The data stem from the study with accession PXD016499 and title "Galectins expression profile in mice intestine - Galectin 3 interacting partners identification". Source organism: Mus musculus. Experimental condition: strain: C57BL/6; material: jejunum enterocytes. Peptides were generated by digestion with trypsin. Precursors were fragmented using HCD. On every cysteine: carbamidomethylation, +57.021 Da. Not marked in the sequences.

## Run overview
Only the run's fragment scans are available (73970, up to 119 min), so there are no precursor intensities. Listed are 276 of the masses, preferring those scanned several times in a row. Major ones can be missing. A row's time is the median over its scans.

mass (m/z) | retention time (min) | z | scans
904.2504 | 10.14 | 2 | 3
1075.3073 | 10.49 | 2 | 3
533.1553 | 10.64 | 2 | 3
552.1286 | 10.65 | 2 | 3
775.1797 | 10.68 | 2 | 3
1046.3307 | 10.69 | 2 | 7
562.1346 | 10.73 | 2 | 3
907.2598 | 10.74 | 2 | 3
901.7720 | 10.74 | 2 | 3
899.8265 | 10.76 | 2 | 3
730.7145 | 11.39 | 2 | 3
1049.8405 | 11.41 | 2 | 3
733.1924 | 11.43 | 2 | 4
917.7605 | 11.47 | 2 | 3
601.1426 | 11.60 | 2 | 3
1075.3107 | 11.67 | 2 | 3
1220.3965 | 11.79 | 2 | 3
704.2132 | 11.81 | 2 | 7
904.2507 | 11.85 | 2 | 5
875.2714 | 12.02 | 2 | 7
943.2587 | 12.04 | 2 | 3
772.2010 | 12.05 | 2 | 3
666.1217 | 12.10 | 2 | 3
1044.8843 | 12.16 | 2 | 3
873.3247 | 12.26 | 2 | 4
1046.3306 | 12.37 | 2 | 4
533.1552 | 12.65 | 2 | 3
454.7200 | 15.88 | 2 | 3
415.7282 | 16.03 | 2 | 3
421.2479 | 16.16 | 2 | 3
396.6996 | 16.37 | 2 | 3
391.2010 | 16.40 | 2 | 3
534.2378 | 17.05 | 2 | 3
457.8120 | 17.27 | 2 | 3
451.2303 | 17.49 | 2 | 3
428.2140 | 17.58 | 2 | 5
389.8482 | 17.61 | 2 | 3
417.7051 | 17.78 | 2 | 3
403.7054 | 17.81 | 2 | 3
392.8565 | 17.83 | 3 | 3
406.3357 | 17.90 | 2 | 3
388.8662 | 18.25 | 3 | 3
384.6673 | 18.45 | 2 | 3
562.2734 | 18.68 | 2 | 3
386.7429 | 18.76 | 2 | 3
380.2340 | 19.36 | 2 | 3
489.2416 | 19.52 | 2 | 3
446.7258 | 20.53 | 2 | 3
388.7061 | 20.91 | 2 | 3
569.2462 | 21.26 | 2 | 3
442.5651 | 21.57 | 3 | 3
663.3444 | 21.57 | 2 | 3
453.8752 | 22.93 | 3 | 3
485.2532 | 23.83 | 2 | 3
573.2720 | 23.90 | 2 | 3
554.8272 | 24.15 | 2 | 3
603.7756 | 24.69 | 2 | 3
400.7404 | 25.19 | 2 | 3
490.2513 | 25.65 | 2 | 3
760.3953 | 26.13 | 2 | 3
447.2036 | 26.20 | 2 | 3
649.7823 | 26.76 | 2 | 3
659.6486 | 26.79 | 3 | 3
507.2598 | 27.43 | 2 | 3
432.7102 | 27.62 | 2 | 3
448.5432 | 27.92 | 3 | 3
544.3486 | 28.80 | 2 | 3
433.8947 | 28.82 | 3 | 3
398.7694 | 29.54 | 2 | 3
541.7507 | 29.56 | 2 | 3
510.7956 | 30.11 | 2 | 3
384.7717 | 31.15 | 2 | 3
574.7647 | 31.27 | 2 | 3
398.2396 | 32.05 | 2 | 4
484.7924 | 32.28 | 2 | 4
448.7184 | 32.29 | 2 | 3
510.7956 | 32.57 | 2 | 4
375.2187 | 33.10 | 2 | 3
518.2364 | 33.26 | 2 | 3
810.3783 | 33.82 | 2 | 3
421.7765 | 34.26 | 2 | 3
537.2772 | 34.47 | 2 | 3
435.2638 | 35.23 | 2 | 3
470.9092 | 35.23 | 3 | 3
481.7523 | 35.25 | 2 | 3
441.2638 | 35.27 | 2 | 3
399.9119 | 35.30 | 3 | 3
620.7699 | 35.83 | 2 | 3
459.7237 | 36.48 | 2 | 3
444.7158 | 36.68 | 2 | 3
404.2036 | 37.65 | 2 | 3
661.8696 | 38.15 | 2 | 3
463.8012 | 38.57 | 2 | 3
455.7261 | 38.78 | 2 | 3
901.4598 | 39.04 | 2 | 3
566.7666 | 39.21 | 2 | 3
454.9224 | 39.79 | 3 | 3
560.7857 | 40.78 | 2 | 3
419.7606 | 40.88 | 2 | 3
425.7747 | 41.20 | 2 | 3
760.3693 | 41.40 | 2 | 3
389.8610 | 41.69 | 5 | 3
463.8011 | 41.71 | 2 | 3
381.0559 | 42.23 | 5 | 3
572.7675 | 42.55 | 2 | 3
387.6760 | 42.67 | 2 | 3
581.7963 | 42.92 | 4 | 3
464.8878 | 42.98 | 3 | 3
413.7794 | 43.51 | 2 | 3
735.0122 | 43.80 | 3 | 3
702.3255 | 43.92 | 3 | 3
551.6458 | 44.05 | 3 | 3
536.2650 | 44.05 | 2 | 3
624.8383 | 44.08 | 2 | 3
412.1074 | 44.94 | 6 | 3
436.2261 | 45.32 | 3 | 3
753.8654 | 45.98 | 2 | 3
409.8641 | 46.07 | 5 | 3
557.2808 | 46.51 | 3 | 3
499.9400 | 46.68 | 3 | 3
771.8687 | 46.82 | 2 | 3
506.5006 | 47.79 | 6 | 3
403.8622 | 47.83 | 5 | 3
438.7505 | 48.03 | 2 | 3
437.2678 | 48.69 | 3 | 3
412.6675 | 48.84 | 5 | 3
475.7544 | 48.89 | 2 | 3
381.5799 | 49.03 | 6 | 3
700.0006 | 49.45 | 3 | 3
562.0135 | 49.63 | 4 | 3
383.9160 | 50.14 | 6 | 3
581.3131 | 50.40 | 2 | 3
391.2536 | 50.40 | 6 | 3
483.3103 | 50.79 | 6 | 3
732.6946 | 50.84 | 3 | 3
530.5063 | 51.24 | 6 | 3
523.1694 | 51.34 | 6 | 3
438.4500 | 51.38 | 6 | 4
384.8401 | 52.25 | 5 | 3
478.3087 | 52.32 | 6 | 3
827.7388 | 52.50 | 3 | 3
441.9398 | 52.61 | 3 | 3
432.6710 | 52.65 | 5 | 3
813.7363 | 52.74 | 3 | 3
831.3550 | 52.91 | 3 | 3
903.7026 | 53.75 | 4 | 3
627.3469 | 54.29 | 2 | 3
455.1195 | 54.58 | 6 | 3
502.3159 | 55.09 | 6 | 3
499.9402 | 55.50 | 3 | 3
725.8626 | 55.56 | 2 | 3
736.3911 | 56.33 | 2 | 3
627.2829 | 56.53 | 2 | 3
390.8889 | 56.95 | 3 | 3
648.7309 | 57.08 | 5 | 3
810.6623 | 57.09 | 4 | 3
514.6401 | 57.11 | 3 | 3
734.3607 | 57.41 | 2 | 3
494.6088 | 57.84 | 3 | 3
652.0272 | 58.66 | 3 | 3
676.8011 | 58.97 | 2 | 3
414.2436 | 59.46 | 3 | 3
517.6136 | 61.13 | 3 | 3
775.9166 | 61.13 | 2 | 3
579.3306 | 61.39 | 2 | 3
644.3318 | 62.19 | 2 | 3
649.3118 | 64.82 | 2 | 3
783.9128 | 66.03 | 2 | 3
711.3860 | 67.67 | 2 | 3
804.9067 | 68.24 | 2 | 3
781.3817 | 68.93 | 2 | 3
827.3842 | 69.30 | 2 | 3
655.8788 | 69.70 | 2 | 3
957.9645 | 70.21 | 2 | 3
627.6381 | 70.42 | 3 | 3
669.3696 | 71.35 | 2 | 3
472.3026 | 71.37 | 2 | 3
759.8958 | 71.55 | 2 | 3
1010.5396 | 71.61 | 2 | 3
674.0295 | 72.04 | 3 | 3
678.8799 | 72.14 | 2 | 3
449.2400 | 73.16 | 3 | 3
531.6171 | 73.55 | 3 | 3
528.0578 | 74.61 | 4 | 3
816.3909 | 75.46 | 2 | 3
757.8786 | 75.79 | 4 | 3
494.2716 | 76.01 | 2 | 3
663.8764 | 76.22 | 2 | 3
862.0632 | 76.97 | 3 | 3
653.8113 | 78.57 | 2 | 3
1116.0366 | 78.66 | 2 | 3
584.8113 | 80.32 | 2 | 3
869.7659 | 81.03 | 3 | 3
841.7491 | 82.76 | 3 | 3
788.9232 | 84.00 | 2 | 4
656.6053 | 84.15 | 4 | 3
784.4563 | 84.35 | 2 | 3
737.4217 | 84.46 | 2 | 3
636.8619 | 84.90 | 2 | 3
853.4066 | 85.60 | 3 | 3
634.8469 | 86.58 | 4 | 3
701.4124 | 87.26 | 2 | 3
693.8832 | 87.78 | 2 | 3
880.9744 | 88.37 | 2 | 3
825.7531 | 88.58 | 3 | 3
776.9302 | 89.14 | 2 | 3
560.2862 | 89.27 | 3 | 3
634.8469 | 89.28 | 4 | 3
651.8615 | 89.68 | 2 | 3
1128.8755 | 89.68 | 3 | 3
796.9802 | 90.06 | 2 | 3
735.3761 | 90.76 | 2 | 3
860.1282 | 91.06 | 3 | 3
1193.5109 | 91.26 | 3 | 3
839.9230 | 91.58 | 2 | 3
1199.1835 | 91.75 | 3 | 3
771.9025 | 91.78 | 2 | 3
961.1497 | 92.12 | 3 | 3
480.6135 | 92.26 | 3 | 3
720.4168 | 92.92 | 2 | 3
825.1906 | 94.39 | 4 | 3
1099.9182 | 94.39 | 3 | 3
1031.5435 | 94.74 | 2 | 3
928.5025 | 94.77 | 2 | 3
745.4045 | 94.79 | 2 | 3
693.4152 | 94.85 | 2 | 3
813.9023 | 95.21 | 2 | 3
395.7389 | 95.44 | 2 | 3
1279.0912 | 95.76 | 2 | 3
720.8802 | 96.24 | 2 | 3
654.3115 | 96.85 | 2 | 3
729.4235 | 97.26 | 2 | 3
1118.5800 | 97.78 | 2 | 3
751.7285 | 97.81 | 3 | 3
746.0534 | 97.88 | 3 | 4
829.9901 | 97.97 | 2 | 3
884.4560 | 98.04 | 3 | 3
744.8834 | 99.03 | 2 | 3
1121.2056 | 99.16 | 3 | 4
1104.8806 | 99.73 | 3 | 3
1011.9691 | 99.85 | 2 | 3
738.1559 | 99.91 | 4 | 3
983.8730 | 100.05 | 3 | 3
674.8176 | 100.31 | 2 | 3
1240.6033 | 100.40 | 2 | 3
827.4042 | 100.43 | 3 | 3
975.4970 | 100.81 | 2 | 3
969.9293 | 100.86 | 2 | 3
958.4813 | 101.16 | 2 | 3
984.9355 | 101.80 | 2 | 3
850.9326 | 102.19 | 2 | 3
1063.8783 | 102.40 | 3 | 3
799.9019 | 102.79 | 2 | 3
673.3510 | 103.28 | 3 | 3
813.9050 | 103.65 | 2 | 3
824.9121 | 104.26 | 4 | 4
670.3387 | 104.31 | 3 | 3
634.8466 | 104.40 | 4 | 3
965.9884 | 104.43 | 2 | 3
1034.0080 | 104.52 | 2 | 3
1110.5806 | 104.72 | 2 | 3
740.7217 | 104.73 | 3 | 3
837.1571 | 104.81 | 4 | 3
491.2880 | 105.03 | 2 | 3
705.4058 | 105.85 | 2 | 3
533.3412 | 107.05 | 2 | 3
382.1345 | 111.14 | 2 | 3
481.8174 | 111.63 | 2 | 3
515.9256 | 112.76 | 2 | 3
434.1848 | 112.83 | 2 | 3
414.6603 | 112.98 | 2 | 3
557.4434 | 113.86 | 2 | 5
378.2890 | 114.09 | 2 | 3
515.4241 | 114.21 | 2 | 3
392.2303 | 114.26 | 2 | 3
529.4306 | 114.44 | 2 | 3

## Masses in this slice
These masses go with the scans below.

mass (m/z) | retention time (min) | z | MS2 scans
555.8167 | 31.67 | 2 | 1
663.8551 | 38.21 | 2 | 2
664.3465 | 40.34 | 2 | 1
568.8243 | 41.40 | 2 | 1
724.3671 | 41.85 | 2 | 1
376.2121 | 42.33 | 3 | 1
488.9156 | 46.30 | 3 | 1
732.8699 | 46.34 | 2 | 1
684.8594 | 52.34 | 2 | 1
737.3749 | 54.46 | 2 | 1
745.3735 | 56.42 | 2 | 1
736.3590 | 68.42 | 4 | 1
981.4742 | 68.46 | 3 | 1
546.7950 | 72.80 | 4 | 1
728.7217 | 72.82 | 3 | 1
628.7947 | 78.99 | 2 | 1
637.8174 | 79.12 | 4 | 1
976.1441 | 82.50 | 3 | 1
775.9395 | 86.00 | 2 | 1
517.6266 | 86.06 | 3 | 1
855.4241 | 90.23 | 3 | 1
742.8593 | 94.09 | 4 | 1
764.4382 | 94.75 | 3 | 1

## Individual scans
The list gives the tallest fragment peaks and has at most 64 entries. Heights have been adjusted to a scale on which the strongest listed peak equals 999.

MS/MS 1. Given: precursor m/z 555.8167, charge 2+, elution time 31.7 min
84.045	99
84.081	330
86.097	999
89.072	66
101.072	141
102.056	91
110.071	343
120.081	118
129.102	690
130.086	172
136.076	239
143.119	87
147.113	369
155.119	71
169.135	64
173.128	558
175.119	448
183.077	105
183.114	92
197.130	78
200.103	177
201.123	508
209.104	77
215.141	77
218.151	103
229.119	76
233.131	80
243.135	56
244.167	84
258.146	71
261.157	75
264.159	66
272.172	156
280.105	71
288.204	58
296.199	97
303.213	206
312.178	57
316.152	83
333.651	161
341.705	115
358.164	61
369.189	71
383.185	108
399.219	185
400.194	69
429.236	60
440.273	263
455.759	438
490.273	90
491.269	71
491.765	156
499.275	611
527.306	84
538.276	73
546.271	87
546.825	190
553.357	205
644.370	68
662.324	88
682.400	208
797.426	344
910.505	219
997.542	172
Fragment assignments:
- y1 +K, 147.113
- y2 +R, 303.213
- y3 +H, 440.273
- y4 +L, 553.357
- y5 +E, 682.400
- y5++, 341.705
- y6 +D, 797.426
- y6++, 399.219
- y7 +L, 910.505
- y7++, 455.759
- y8 +S, 997.542
- y8++, 499.275
- b2 +LS, 201.123
- b4 +LD, 429.236
- y1-H2O, 129.102
- y1-NH3, 130.086
- y8-H2O++, 490.273
- b2-H2O, 183.114
- b3-H2O, 296.199
- a2, 173.128
- int(EL-CO), 215.141
- int(LD), 229.119
- int(EL), 243.135
- int(SLD), 316.152
- int(LDE), 358.164
- imm E-H2O, 84.045
- imm K-NH3, 84.081
- imm L/I, 86.097
- imm E, 102.056
- imm H, 110.071
Plausible peptides:
* LSLDELHRK: high

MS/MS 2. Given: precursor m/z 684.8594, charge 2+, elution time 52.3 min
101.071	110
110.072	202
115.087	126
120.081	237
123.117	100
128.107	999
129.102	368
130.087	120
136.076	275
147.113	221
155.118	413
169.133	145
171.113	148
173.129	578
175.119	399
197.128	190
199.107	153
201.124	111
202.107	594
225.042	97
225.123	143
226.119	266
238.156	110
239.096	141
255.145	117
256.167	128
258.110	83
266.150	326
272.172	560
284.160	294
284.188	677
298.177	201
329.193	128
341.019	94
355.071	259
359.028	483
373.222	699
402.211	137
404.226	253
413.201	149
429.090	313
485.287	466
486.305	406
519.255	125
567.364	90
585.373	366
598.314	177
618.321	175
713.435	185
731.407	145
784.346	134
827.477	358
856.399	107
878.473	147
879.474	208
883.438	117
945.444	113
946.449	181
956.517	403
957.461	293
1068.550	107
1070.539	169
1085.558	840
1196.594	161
Fragment assignments:
- y1 +R, 175.119
- y2 +P, 272.172
- y3 +T, 373.222
- y4 +I, 486.305
- y5 +V, 585.373
- y6 +Q, 713.435
- y7 +N, 827.477
- y8 +E, 956.517
- y9 +E, 1085.558
- b2 +(ac)-LQ, 284.160
- b3 +E, 413.201
- b6 +ENQ, 784.346
- y2-NH3, 255.145
- y5-H2O, 567.364
- y5-H2O++, 284.188
- y10-NH3, 1196.594
- y10-H2O++, 598.314
- b2-H2O, 266.150
- a1, 128.107
- a2, 256.167
- int(TP-CO), 171.113
- int(TP), 199.107
- int(QE), 258.110
- imm Q, 101.071
Plausible peptides:
* (ac)-LQEENQVITPR: fairly high

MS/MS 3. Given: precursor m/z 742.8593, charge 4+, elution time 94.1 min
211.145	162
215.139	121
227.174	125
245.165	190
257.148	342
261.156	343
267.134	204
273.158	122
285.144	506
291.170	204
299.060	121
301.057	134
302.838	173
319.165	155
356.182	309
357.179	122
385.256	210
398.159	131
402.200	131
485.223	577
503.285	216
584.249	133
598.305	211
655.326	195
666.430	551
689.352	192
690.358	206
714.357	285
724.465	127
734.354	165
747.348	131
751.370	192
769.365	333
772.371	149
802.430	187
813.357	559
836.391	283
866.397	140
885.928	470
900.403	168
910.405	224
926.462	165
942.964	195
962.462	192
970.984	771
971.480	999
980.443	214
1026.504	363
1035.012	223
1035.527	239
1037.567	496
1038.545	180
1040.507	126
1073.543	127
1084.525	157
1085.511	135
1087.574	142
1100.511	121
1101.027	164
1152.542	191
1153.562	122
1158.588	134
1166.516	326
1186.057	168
Fragment assignments:
- y2 +NK, 261.156
- y4 +EI, 503.285
- y6 +ED, 747.348
- y7 +Y, 910.405
- y9 +NK, 1152.542
- y11++ +FK, 714.357
- y13++ +ED, 836.391
- y14++ +V, 885.928
- y16++ +GL, 970.984
- y17++ +Q, 1035.012
- y17+++, 690.358
- y18++ +M, 1100.511
- y20++ +GN, 1186.057
- b2 +(ac)-LE, 285.144
- b3 +A, 356.182
- b4 +E, 485.223
- b5 +L, 598.305
- b6 +G, 655.326
- b7 +N, 769.365
- b8 +M, 900.403
- b10 +QG, 1085.511
- y16-NH3++, 962.462
- y17-NH3++, 1026.504
- b2-H2O, 267.134
- b7-H2O, 751.370
- a2, 257.148
- y16++ 13C, 971.480
Plausible peptides:
* (ac)-LEAELGNMQGLVEDFKNKYEDEINK: fairly high

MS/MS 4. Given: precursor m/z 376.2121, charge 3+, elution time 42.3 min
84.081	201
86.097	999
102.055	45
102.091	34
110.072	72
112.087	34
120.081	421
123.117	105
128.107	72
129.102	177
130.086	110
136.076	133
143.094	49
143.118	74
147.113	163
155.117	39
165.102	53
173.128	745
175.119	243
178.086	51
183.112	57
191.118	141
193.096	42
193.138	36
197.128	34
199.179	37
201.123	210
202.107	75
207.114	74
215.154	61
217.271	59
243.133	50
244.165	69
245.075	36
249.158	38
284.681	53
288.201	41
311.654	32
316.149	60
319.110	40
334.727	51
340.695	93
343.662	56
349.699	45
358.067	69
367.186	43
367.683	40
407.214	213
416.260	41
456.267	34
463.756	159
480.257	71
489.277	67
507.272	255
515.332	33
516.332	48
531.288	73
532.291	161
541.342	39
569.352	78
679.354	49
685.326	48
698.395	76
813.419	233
Relative to scan 1, this peptide measures about 16.00 Da heavier. Recurring here: that scan's b2 and y1. Moved by the same mass, divided by the ion's charge: that scan's y3 to 456.267, y4 to 569.352, y5 to 698.395, y5++ to 349.699, y6 to 813.419.
Fragment assignments:
- y1 +K, 147.113
- y3 +H(ox)R, 456.267
- y4 +L, 569.352
- y5 +E, 698.395
- y5++, 349.699
- y6 +D, 813.419
- y6++, 407.214
- y7++ +L, 463.756
- y8++ +S, 507.272
- b2 +LS, 201.123
- y1-H2O, 129.102
- y1-NH3, 130.086
- y5-H2O++, 340.695
- b2-H2O, 183.112
- a2, 173.128
- int(EL), 243.133
- int(DE), 245.075
- int(SLD), 316.149
- imm K-NH3, 84.081
- imm L/I, 86.097
- imm E, 102.055
- imm H, 110.072
- imm R-NH3, 112.087
Plausible peptides:
* LSLDELH(ox)RK: medium

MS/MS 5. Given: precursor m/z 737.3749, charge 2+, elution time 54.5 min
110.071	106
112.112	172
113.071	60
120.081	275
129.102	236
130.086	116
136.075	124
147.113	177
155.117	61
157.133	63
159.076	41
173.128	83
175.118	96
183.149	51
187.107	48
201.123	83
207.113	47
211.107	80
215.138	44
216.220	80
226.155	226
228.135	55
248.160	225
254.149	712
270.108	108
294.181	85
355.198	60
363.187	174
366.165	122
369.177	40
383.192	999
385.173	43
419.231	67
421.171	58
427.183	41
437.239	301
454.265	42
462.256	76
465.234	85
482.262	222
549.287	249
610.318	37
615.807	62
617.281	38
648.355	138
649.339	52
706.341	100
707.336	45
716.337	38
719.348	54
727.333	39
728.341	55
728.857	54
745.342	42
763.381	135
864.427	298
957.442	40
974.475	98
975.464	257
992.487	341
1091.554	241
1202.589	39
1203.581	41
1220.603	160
Fragment assignments:
- y1 +K, 147.113
- y2 +T, 248.160
- y3 +D, 363.187
- y4 +V, 462.256
- y5 +S, 549.287
- y6 +V, 648.355
- y7 +D, 763.381
- y8 +T, 864.427
- y9 +Q, 992.487
- y10 +V, 1091.554
- y11 +E, 1220.603
- b2 +(+26)-IN, 254.149
- b3 +E, 383.192
- b4 +V, 482.262
- b5 +Q, 610.318
- y1-H2O, 129.102
- y1-NH3, 130.086
- y9-H2O, 974.475
- y9-NH3, 975.464
- y11-H2O, 1202.589
- y11-NH3, 1203.581
- b3-NH3, 366.165
- b4-NH3, 465.234
- a1, 112.112
- a2, 226.155
- a3, 355.198
- a4, 454.265
- precursor-NH3++, 728.857
- int(VS), 187.107
- int(VQ), 228.135
Plausible peptides:
* (+26)-INEVQTDVSVDTK: medium

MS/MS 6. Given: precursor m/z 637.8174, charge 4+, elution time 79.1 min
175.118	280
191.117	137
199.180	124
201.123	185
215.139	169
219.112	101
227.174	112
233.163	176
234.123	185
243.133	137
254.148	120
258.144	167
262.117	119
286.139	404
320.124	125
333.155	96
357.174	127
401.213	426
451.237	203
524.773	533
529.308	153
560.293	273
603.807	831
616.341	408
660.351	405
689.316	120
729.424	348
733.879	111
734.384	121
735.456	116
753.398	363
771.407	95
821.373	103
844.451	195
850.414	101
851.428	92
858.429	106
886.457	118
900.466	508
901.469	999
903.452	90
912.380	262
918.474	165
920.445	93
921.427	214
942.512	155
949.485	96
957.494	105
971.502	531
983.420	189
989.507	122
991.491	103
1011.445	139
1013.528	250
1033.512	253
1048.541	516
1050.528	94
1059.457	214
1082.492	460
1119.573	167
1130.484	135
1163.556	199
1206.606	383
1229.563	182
Fragment assignments:
- y1 +R, 175.118
- y3 +PE, 401.213
- y4 +K, 529.308
- y5 +S, 616.341
- y6 +L, 729.424
- y7 +D, 844.451
- y8 +G, 901.469
- y8++, 451.237
- y9 +F, 1048.541
- y9++, 524.773
- y10 +A, 1119.573
- y10++, 560.293
- y11 +S, 1206.606
- y11++, 603.807
- y12++ +L, 660.351
- y13++ +F, 733.879
- b3 +VAS, 258.144
- b8, 851.428
- b9 +C, 1011.445
- b10 +A, 1082.492
- b11 +F, 1229.563
- int(AF-CO), 191.117
- int(IL-CO), 199.180
- int(SI), 201.123
- int(AF), 219.112
- int(IL), 227.174
- int(GDL), 286.139
- int(FGD), 320.124
- y13++ 13C, 734.384
Plausible peptides:
* VASILHDDCAFLSAFGDLSKPER: high

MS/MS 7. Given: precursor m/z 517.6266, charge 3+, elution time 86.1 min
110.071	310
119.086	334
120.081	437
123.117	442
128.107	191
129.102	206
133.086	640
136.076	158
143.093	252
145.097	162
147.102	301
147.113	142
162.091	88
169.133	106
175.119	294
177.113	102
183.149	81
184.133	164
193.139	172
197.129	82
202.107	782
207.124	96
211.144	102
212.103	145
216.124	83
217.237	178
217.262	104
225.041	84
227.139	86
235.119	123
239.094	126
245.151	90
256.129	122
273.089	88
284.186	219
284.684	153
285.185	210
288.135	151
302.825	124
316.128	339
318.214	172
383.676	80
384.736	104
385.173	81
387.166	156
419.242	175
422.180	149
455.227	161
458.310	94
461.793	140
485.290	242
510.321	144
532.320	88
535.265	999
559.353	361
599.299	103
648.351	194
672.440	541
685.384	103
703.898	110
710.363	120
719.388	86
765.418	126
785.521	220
Fragment assignments:
- y1 +R, 175.119
- y4 +LIG, 458.310
- y5 +T, 559.353
- y6 +L, 672.440
- y7 +I, 785.521
- y8++ +H, 461.793
- y9++ +P, 510.321
- b2 +(+26)-TQ, 256.129
- b3 +E, 385.173
- b6++ +FPH, 383.676
- y12-NH3++, 703.898
- imm H, 110.071
- imm F, 120.081
Plausible peptides:
* (+26)-TQEFPHILTLIGR: fairly high

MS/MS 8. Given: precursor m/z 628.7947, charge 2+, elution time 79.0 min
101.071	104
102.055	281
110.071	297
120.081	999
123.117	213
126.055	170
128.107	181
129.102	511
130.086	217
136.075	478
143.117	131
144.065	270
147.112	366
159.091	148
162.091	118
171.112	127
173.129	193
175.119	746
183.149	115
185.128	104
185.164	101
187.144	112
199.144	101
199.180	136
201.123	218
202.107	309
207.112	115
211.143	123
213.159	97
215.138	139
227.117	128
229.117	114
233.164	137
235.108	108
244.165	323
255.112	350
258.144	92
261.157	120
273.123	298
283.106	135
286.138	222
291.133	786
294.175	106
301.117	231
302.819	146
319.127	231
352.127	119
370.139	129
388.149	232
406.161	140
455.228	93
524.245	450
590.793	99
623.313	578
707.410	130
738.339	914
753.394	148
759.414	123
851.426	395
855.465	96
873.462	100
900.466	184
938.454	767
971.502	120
Fragment assignments:
- y1 +R, 175.119
- y4 +GYE, 524.245
- y5 +V, 623.313
- y6 +D, 738.339
- y7 +I, 851.426
- y8 +S, 938.454
- b2 +(ac)-EF, 319.127
- b3 +S, 406.161
- b2-H2O, 301.117
- b3-H2O, 388.149
- a1, 144.065
- a2, 291.133
- int(SI-CO), 173.129
- int(SI), 201.123
- int(FS-CO), 207.112
- int(ID), 229.117
- int(FS), 235.108
- imm E, 102.055
- imm F, 120.081
- imm Y, 136.075
Plausible peptides:
* (ac)-EFSIDVGYER: medium

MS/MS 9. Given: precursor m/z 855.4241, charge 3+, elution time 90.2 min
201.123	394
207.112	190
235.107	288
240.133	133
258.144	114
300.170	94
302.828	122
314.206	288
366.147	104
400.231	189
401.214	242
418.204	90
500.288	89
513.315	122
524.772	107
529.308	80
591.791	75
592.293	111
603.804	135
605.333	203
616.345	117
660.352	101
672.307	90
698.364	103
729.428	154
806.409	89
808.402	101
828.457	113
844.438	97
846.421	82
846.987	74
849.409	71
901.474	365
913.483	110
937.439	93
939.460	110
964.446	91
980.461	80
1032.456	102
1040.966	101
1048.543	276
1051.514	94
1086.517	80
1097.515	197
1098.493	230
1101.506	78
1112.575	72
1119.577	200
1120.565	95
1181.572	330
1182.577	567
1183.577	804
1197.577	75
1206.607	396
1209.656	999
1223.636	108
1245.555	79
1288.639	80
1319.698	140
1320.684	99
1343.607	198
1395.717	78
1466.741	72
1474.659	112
Compared with scan 6, this peptide measures about 16.01 Da heavier. Shared peaks include that scan's y7, y8, y9, y9++, y10, y11, y11++ and y12++. Moved by the same mass: that scan's b10 to 1098.493, b11 to 1245.555.
Fragment assignments:
- y3 +PER, 401.214
- y4 +K, 529.308
- y5 +S, 616.345
- y6 +L, 729.428
- y7 +D, 844.438
- y8 +G, 901.474
- y9 +F, 1048.543
- y9++, 524.772
- y10 +A, 1119.577
- y11 +S, 1206.607
- y11++, 603.804
- y12 +L, 1319.698
- y12++, 660.352
- y13 +F, 1466.741
- y15++ +CA, 849.409
- y17++ +DD, 964.446
- y18++ +H(ox), 1040.966
- y19++ +L, 1097.515
- y21++ +SI, 1197.577
- b3 +VAS, 258.144
- b10, 1098.493
- b11 +F, 1245.555
- y18-NH3++, 1032.456
- b3-H2O, 240.133
- int(SIL), 314.206
Plausible peptides:
* VASILH(ox)DDCAFLSAFGDLSKPER: fairly high

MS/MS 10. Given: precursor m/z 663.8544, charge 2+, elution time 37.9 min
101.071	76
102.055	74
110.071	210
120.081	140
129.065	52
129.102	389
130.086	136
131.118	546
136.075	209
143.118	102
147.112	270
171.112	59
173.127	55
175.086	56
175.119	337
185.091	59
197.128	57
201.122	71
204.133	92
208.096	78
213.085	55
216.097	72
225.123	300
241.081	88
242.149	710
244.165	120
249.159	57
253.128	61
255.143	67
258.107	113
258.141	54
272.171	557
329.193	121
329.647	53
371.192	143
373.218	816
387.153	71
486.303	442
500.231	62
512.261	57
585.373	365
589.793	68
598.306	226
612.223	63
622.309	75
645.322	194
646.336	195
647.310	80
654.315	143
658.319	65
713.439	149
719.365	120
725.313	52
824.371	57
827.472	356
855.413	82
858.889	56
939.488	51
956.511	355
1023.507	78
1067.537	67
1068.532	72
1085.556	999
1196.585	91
Compared with scan 2, this peptide measures about 42.01 Da lighter. Shared peaks include that scan's y1, y2, y3, y4, y5, y7, y8 and y9. Shifted by that mass: scan 2's b2 to 242.149, b3 to 371.192.
Fragment assignments:
- y1 +R, 175.119
- y2 +P, 272.171
- y3 +T, 373.218
- y4 +I, 486.303
- y5 +V, 585.373
- y7 +NQ, 827.472
- y8 +E, 956.511
- y9 +E, 1085.556
- b2 +LQ, 242.149
- b3 +E, 371.192
- b4 +E, 500.231
- y2-NH3, 255.143
- y8-NH3, 939.488
- y9-H2O, 1067.537
- y9-NH3, 1068.532
- y10-NH3, 1196.585
- y10-H2O++, 598.306
- b2-NH3, 225.123
- b6-NH3, 725.313
- b7-NH3, 824.371
- int(QE), 258.107
- int(QEE), 387.153
- imm Q, 101.071
- imm E, 102.055
Plausible peptides:
* LQEENQVITPR: high

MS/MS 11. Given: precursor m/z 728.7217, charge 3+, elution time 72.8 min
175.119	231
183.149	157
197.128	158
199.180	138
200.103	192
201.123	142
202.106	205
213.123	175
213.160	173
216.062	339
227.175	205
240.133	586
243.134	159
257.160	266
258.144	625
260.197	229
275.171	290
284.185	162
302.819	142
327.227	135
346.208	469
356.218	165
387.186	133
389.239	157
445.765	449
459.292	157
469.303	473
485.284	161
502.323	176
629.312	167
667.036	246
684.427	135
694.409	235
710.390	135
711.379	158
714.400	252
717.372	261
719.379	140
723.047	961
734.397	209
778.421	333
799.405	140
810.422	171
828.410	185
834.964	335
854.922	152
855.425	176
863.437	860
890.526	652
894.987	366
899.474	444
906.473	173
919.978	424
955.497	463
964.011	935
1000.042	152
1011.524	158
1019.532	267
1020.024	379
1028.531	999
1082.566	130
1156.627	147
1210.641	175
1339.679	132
Fragment assignments:
- y2 +QK, 275.171
- y3 +A, 346.208
- y4 +I, 459.292
- y6 +EE, 717.372
- y13++, 714.400
- y14++ +Q, 778.421
- y15++ +L, 834.964
- y16++ +E, 899.474
- y17++ +E, 964.011
- y18++ +E, 1028.531
- b2 +KE, 258.144
- b3 +E, 387.186
- b5 +EL, 629.312
- b7 +QA, 828.410
- b13++, 734.397
- b15++ +EE, 863.437
- b16++ +I, 919.978
- b17++ +A, 955.497
- b18++ +Q, 1019.532
- y2-H2O, 257.160
- y18-NH3++, 1020.024
- b2-H2O, 240.133
- b15-NH3++, 854.922
- precursor-NH3+++, 723.047
- int(QA), 200.103
- int(EL), 243.134
- b15-NH3++ 13C, 855.425
Plausible peptides:
* KEEELQAALARLDEEIAQK: high

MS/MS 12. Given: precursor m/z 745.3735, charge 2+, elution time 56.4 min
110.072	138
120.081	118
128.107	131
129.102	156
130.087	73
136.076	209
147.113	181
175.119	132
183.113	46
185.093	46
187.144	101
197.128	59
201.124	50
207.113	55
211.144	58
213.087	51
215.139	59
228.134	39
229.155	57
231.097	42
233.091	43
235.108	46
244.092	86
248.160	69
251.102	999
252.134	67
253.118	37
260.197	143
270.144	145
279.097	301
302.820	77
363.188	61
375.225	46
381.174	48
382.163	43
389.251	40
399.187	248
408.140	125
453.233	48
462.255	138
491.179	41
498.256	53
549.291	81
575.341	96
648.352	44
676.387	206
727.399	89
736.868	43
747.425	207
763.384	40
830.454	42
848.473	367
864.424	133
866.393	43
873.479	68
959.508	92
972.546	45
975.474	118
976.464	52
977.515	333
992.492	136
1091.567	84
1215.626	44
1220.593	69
Fragment assignments:
- y1 +K, 147.113
- y2 +T, 248.160
- y3 +D, 363.188
- y4 +V, 462.255
- y5 +S, 549.291
- y6 +V, 648.352
- y7 +D, 763.384
- y8 +T, 864.424
- y9 +Q, 992.492
- y10 +V, 1091.567
- y11 +E, 1220.593
- b2 +(ac)-IN, 270.144
- b3 +E, 399.187
- b4 +V, 498.256
- y1-H2O, 129.102
- y1-NH3, 130.087
- y9-NH3, 975.474
- b2-H2O, 252.134
- b2-NH3, 253.118
- b3-H2O, 381.174
- b3-NH3, 382.163
- a1, 128.107
- precursor-NH3++, 736.868
Plausible peptides:
* (ac)-INEVQTDVSVDTK: medium

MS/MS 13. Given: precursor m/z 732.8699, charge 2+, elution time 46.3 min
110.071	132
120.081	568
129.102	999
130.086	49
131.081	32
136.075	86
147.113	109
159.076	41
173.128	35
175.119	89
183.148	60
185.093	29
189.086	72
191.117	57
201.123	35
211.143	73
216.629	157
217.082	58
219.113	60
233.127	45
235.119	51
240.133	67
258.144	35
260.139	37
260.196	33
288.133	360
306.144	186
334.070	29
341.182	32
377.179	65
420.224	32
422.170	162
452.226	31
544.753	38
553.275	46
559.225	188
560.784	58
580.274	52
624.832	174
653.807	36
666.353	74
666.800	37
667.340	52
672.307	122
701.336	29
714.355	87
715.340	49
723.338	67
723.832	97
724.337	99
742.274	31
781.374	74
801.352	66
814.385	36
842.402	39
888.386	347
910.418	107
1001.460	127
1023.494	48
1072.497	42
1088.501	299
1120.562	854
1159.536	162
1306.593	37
Fragment assignments:
- y1 +R, 175.119
- y4 +GGY, 452.226
- y5 +T, 553.275
- y6 +L, 666.353
- y7 +D, 781.374
- y8 +E, 910.418
- y9 +L, 1023.494
- y10 +P, 1120.562
- y10++, 560.784
- y11++ +K, 624.832
- b2 +SE, 217.082
- b6-NH3, 667.340
- a2, 189.086
- imm Y, 136.075
Plausible peptides:
* SEKPLEDLTGGYR: high

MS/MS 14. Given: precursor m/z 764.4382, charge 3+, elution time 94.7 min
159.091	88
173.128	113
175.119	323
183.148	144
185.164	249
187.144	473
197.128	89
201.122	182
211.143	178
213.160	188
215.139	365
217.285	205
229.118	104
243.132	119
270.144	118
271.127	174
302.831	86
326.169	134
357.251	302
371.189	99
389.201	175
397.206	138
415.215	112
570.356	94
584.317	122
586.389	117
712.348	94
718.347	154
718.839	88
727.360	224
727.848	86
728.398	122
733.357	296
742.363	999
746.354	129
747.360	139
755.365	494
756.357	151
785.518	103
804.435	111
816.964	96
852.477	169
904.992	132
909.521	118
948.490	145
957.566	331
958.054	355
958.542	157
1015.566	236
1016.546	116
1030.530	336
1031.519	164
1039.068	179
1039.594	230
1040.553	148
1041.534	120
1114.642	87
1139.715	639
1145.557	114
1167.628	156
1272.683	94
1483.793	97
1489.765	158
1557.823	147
Fragment assignments:
- y3 +PLK, 357.251
- y15++, 816.964
- y16++ +A, 852.477
- y18++ +PL, 957.566
- y19++ +Y, 1039.068
- b2 +TI, 215.139
- b19++, 1016.546
- b2-H2O, 197.128
- a2, 187.144
Plausible peptides:
* TIYPLADLLARPLPEGVDPLK: low

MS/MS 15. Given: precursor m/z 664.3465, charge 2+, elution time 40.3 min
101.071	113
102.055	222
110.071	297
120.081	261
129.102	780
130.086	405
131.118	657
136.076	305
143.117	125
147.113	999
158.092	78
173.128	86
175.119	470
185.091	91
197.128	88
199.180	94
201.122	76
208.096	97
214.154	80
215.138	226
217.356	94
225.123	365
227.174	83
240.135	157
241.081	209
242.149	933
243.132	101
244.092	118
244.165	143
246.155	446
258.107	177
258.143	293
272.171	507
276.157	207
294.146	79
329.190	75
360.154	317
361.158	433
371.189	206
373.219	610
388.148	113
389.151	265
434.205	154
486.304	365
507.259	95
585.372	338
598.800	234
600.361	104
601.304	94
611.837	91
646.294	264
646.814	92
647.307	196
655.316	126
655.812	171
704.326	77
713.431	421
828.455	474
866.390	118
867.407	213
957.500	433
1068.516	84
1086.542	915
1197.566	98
Compared with scan 10, this peptide measures about 0.98 Da heavier. The peaks in common include that scan's b2, b3, y1, y2, y3, y4 and y5. Shifted by that mass: scan 10's y7 to 828.455, y8 to 957.500, y9 to 1086.542.
Fragment assignments:
- y1 +R, 175.119
- y2 +P, 272.171
- y3 +T, 373.219
- y4 +I, 486.304
- y5 +V, 585.372
- y6 +Q, 713.431
- y7 +N(deam), 828.455
- y8 +E, 957.500
- y9 +E, 1086.542
- b2 +LQ, 242.149
- b3 +E, 371.189
- y1-NH3, 158.092
- y10-NH3, 1197.566
- y10-H2O++, 598.800
- b2-NH3, 225.123
- a2, 214.154
- imm Q, 101.071
- imm E, 102.055
Plausible peptides:
* LQEEN(deam)QVITPR: high

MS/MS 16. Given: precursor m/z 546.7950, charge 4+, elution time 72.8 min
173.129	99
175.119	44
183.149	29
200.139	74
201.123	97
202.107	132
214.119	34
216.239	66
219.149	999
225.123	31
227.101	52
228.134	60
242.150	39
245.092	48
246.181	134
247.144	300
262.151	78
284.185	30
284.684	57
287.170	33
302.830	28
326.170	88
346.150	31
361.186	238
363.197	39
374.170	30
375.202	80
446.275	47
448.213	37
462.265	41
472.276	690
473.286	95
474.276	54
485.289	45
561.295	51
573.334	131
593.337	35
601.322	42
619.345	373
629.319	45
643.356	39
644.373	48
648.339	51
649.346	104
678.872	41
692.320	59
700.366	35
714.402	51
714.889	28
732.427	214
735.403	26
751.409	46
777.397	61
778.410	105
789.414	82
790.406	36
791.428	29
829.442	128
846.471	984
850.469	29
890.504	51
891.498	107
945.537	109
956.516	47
The same neutral mass as scan 11, at another charge and at about the same time. Recurring here: that scan's b5, y13++ and y14++.
Fragment assignments:
- y11++, 643.356
- y12++ +A, 678.872
- y13++ +A, 714.402
- y14++ +Q, 778.410
- b5, 629.319
- b14-NH3++, 790.406
Plausible peptides:
* KEEELQAALARLDEEIAQK: low

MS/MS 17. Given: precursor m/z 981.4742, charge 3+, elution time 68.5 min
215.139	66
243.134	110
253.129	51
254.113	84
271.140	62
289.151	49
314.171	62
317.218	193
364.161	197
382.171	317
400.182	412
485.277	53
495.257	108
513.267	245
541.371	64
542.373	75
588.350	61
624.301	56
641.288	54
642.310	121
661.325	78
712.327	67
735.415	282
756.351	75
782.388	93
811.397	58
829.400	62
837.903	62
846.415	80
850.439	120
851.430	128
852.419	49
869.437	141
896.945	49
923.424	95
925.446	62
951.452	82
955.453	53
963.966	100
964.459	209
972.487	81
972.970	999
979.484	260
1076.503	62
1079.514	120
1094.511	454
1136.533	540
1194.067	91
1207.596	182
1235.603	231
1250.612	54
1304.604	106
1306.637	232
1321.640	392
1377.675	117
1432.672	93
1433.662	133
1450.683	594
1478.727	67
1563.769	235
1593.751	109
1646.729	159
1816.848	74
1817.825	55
Fragment assignments:
- y20++, 1194.067
- y21++ +L, 1250.612
- b2 +LE, 243.134
- b3 +A, 314.171
- y4-H2O, 485.277
- y22-NH3++, 1306.637
- a2, 215.139
Plausible peptides:
* LEAELGNM(ox)QGLVEDFKNKYEDEINK: low

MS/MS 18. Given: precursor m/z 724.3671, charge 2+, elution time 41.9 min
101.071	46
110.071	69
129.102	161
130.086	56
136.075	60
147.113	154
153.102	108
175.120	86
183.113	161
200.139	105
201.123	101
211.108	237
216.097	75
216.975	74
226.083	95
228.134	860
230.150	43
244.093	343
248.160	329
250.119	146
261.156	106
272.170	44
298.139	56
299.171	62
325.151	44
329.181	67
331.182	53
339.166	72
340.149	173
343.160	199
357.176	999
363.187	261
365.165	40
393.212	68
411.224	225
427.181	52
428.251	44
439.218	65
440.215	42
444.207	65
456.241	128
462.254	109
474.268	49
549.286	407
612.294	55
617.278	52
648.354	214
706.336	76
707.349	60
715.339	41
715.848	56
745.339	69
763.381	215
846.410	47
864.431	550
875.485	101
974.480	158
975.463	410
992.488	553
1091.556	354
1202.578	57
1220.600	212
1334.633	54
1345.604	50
Fragment assignments:
- y1 +K, 147.113
- y2 +T, 248.160
- y3 +D, 363.187
- y4 +V, 462.254
- y5 +S, 549.286
- y6 +V, 648.354
- y7 +D, 763.381
- y8 +T, 864.431
- y9 +Q, 992.488
- y10 +V, 1091.556
- y11 +E, 1220.600
- y12 +N, 1334.633
- b2 +IN, 228.134
- b3 +E, 357.176
- b4 +V, 456.241
- y1-H2O, 129.102
- y1-NH3, 130.086
- y2-H2O, 230.150
- y9-H2O, 974.480
- y9-NH3, 975.463
- y11-H2O, 1202.578
- b2-NH3, 211.108
- b3-H2O, 339.166
- b3-NH3, 340.149
- b4-NH3, 439.218
- a2, 200.139
- a3, 329.181
- a4, 428.251
- precursor-NH3++, 715.848
- int(NE-CO), 216.097
- int(NE-H2O), 226.083
- int(NE), 244.093
- int(NEV-H2O), 325.151
- int(NEV), 343.160
- int(VQTD), 444.207
- imm Q, 101.071
Plausible peptides:
* INEVQTDVSVDTK: high

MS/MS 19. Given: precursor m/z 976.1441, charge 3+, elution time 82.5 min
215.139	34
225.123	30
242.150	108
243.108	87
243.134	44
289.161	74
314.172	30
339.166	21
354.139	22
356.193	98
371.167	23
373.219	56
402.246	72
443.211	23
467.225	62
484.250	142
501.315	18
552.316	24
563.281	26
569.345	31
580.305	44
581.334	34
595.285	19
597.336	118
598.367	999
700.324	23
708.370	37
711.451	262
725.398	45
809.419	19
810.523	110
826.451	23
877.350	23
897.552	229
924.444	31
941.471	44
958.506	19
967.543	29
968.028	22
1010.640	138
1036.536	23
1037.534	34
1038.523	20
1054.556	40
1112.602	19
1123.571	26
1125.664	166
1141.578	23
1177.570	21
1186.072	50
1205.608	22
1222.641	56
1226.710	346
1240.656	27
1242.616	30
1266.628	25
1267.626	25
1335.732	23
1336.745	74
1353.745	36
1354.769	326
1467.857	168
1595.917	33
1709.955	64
Fragment assignments:
- y8, 1038.523
- y20++, 1186.072
- y21++ +L, 1242.616
- b2 +LE, 243.134
- b3 +A, 314.172
- b4 +E, 443.211
- y20-NH3++, 1177.570
- b2-H2O, 225.123
- a2, 215.139
Plausible peptides:
* LEAELGNMQGLVEDFKNKYEDEINK: low
Probably co-isolated: LQNQLQTDLSVIPVINR (2+), giving b2 242.150, y2 289.161, b3 356.193, y3 402.246, b4 484.250, y4 501.315, b5 597.336, y5 598.367, y6 711.451, b6 725.398, y7 810.523, y8 897.552, b8 941.471, y9 1010.640, b9 1054.556, y10 1125.664, y11 1226.710, b11 1240.656, b12 1353.745, y12 1354.769, y13 1467.857, y14 1595.917, y15 1709.955

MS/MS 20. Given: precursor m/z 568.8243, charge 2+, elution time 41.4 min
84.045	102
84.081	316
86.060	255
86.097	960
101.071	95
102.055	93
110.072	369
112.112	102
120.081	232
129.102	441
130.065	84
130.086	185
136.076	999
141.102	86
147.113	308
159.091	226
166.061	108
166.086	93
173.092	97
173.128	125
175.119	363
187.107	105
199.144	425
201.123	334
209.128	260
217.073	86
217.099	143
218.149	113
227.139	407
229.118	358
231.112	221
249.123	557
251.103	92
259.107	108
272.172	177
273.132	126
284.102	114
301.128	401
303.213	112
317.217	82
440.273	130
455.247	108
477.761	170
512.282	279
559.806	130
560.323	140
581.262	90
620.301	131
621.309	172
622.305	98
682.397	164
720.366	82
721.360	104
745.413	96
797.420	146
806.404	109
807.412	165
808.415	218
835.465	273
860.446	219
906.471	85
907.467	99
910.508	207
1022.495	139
Fragment assignments:
- y1 +K, 147.113
- y2 +R, 303.213
- y3 +H, 440.273
- y5 +EL, 682.397
- y6 +D, 797.420
- y7 +L, 910.508
- b2 +(+26)-LS, 227.139
- b4 +LD, 455.247
- y1-H2O, 129.102
- y1-NH3, 130.086
- b2-H2O, 209.128
- a1, 112.112
- a2, 199.144
- imm E-H2O, 84.045
- imm K-NH3, 84.081
- imm L/I, 86.097
- imm E, 102.055
- imm H, 110.072
Plausible peptides:
* (+26)-LSLDELHRK: low

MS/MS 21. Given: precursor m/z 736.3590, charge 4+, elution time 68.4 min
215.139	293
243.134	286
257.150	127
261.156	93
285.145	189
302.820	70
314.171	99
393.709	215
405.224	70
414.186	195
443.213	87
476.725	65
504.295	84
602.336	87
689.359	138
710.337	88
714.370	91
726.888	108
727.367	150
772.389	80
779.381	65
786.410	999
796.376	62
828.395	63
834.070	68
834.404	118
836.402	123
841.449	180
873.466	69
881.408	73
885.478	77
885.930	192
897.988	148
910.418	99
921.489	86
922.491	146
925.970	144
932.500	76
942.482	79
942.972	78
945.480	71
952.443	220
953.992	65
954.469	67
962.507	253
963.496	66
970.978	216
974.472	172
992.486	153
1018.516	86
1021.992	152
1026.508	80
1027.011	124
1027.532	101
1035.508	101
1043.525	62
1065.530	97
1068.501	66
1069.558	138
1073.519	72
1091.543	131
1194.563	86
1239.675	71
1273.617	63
Against scan 3, the neutral mass is about 26.00 Da lighter. Shared peaks include that scan's y2, y7, y11++, y13++, y14++ and y16++.
Fragment assignments:
- y2 +NK, 261.156
- y7, 910.418
- y11++, 714.370
- y13++ +ED, 836.402
- y14++ +V, 885.930
- y15++ +L, 942.482
- y16++ +G, 970.978
- y20+++, 796.376
- y21+++ +L, 834.070
- b2 +LE, 243.134
- b3 +A, 314.171
- b4 +E, 443.213
- b7 +LGN, 727.367
- y17-NH3++, 1026.508
- b7-NH3, 710.337
- a2, 215.139
- y21+++ 13C, 834.404
- y17-NH3++ 13C, 1027.011
Plausible peptides:
* LEAELGNM(ox)QGLVEDFKNKYEDEINK: high
Probably co-isolated: GPHLVQSDGTVPFWAHAGNAIPSADQIR (4+), giving b4 405.224, b5 504.295, y6 689.359, y7 786.410, b10 992.486, b11 1091.543

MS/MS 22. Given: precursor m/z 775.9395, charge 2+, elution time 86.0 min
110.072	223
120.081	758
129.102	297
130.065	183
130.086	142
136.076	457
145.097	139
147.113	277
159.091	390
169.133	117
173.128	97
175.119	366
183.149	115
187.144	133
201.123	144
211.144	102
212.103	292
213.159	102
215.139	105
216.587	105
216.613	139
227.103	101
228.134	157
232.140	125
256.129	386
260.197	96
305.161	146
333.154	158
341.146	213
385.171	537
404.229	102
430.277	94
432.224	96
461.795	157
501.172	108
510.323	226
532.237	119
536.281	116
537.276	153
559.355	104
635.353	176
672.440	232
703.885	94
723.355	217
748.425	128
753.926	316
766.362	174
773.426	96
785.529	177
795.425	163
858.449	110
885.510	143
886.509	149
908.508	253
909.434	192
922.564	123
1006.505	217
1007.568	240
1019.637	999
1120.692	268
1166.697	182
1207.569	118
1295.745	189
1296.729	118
The same neutral mass as scan 7, in a different charge state and at about the same time. The peaks in common include scan 7's b2, b3, y1, y5, y6, y7, y8++ and y9++.
Fragment assignments:
- y1 +R, 175.119
- y2 +G, 232.140
- y5 +TLI, 559.355
- y6 +L, 672.440
- y7 +I, 785.529
- y8++ +H, 461.795
- y9 +P, 1019.637
- y9++, 510.323
- y10 +F, 1166.697
- y11 +E, 1295.745
- b2 +(+26)-TQ, 256.129
- b3 +E, 385.171
- b4 +F, 532.237
- y12-NH3++, 703.885
- a2, 228.134
- int(LT-CO), 187.144
- int(LT), 215.139
- imm H, 110.072
- imm F, 120.081
Plausible peptides:
* (+26)-TQEFPHILTLIGR: fairly high

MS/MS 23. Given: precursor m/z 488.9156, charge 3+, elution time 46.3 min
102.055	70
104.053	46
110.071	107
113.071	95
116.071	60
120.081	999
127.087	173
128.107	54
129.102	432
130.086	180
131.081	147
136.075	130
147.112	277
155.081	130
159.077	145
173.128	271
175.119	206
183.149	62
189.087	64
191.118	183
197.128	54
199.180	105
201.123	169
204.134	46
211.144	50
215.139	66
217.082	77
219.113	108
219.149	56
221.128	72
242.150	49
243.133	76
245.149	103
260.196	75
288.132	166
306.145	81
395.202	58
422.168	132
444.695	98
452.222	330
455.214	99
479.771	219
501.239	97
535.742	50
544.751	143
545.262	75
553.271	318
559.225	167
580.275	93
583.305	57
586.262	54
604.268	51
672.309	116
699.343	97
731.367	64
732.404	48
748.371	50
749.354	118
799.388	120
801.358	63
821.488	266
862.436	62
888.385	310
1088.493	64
The same neutral mass as scan 13, in a different charge state and at about the same time. Recurring here: scan 13's b2, y1, y4 and y5.
Fragment assignments:
- y1 +R, 175.119
- y3 +GY, 395.202
- y4 +G, 452.222
- y5 +T, 553.271
- b2 +SE, 217.082
- b7, 799.388
- a2, 189.087
- imm E, 102.055
- imm Y, 136.075
Plausible peptides:
* SEKPLEDLTGGYR: high
Probably co-isolated: GTFASLSELHCDK (3+), giving y1 147.112, b2 159.077, b3 306.145, y3 422.168, y4 559.225, y5 672.309, y6 801.358, y7 888.385

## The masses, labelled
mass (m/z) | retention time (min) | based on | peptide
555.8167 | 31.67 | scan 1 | LSLDELHRK
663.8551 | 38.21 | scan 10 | LQEENQVITPR
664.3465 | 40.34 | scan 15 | LQEEN(deam)QVITPR
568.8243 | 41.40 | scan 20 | (+26)-LSLDELHRK (only a guess)
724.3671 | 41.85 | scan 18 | INEVQTDVSVDTK
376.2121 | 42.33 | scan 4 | LSLDELH(ox)RK (uncertain)
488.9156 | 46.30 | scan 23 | SEKPLEDLTGGYR
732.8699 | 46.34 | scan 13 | SEKPLEDLTGGYR
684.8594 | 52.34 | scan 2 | (ac)-LQEENQVITPR
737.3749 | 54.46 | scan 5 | (+26)-INEVQTDVSVDTK (uncertain)
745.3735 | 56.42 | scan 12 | (ac)-INEVQTDVSVDTK (uncertain)
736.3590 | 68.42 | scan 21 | LEAELGNM(ox)QGLVEDFKNKYEDEINK
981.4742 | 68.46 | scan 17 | LEAELGNM(ox)QGLVEDFKNKYEDEINK (uncertain)
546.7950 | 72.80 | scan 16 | KEEELQAALARLDEEIAQK (uncertain)
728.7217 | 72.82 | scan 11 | KEEELQAALARLDEEIAQK
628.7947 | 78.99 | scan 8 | (ac)-EFSIDVGYER (uncertain)
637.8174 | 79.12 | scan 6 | VASILHDDCAFLSAFGDLSKPER
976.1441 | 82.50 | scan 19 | LEAELGNMQGLVEDFKNKYEDEINK (uncertain)
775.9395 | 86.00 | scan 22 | (+26)-TQEFPHILTLIGR
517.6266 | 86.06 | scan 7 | (+26)-TQEFPHILTLIGR
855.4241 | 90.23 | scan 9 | VASILH(ox)DDCAFLSAFGDLSKPER
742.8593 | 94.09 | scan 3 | (ac)-LEAELGNMQGLVEDFKNKYEDEINK
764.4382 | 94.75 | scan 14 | TIYPLADLLARPLPEGVDPLK (uncertain)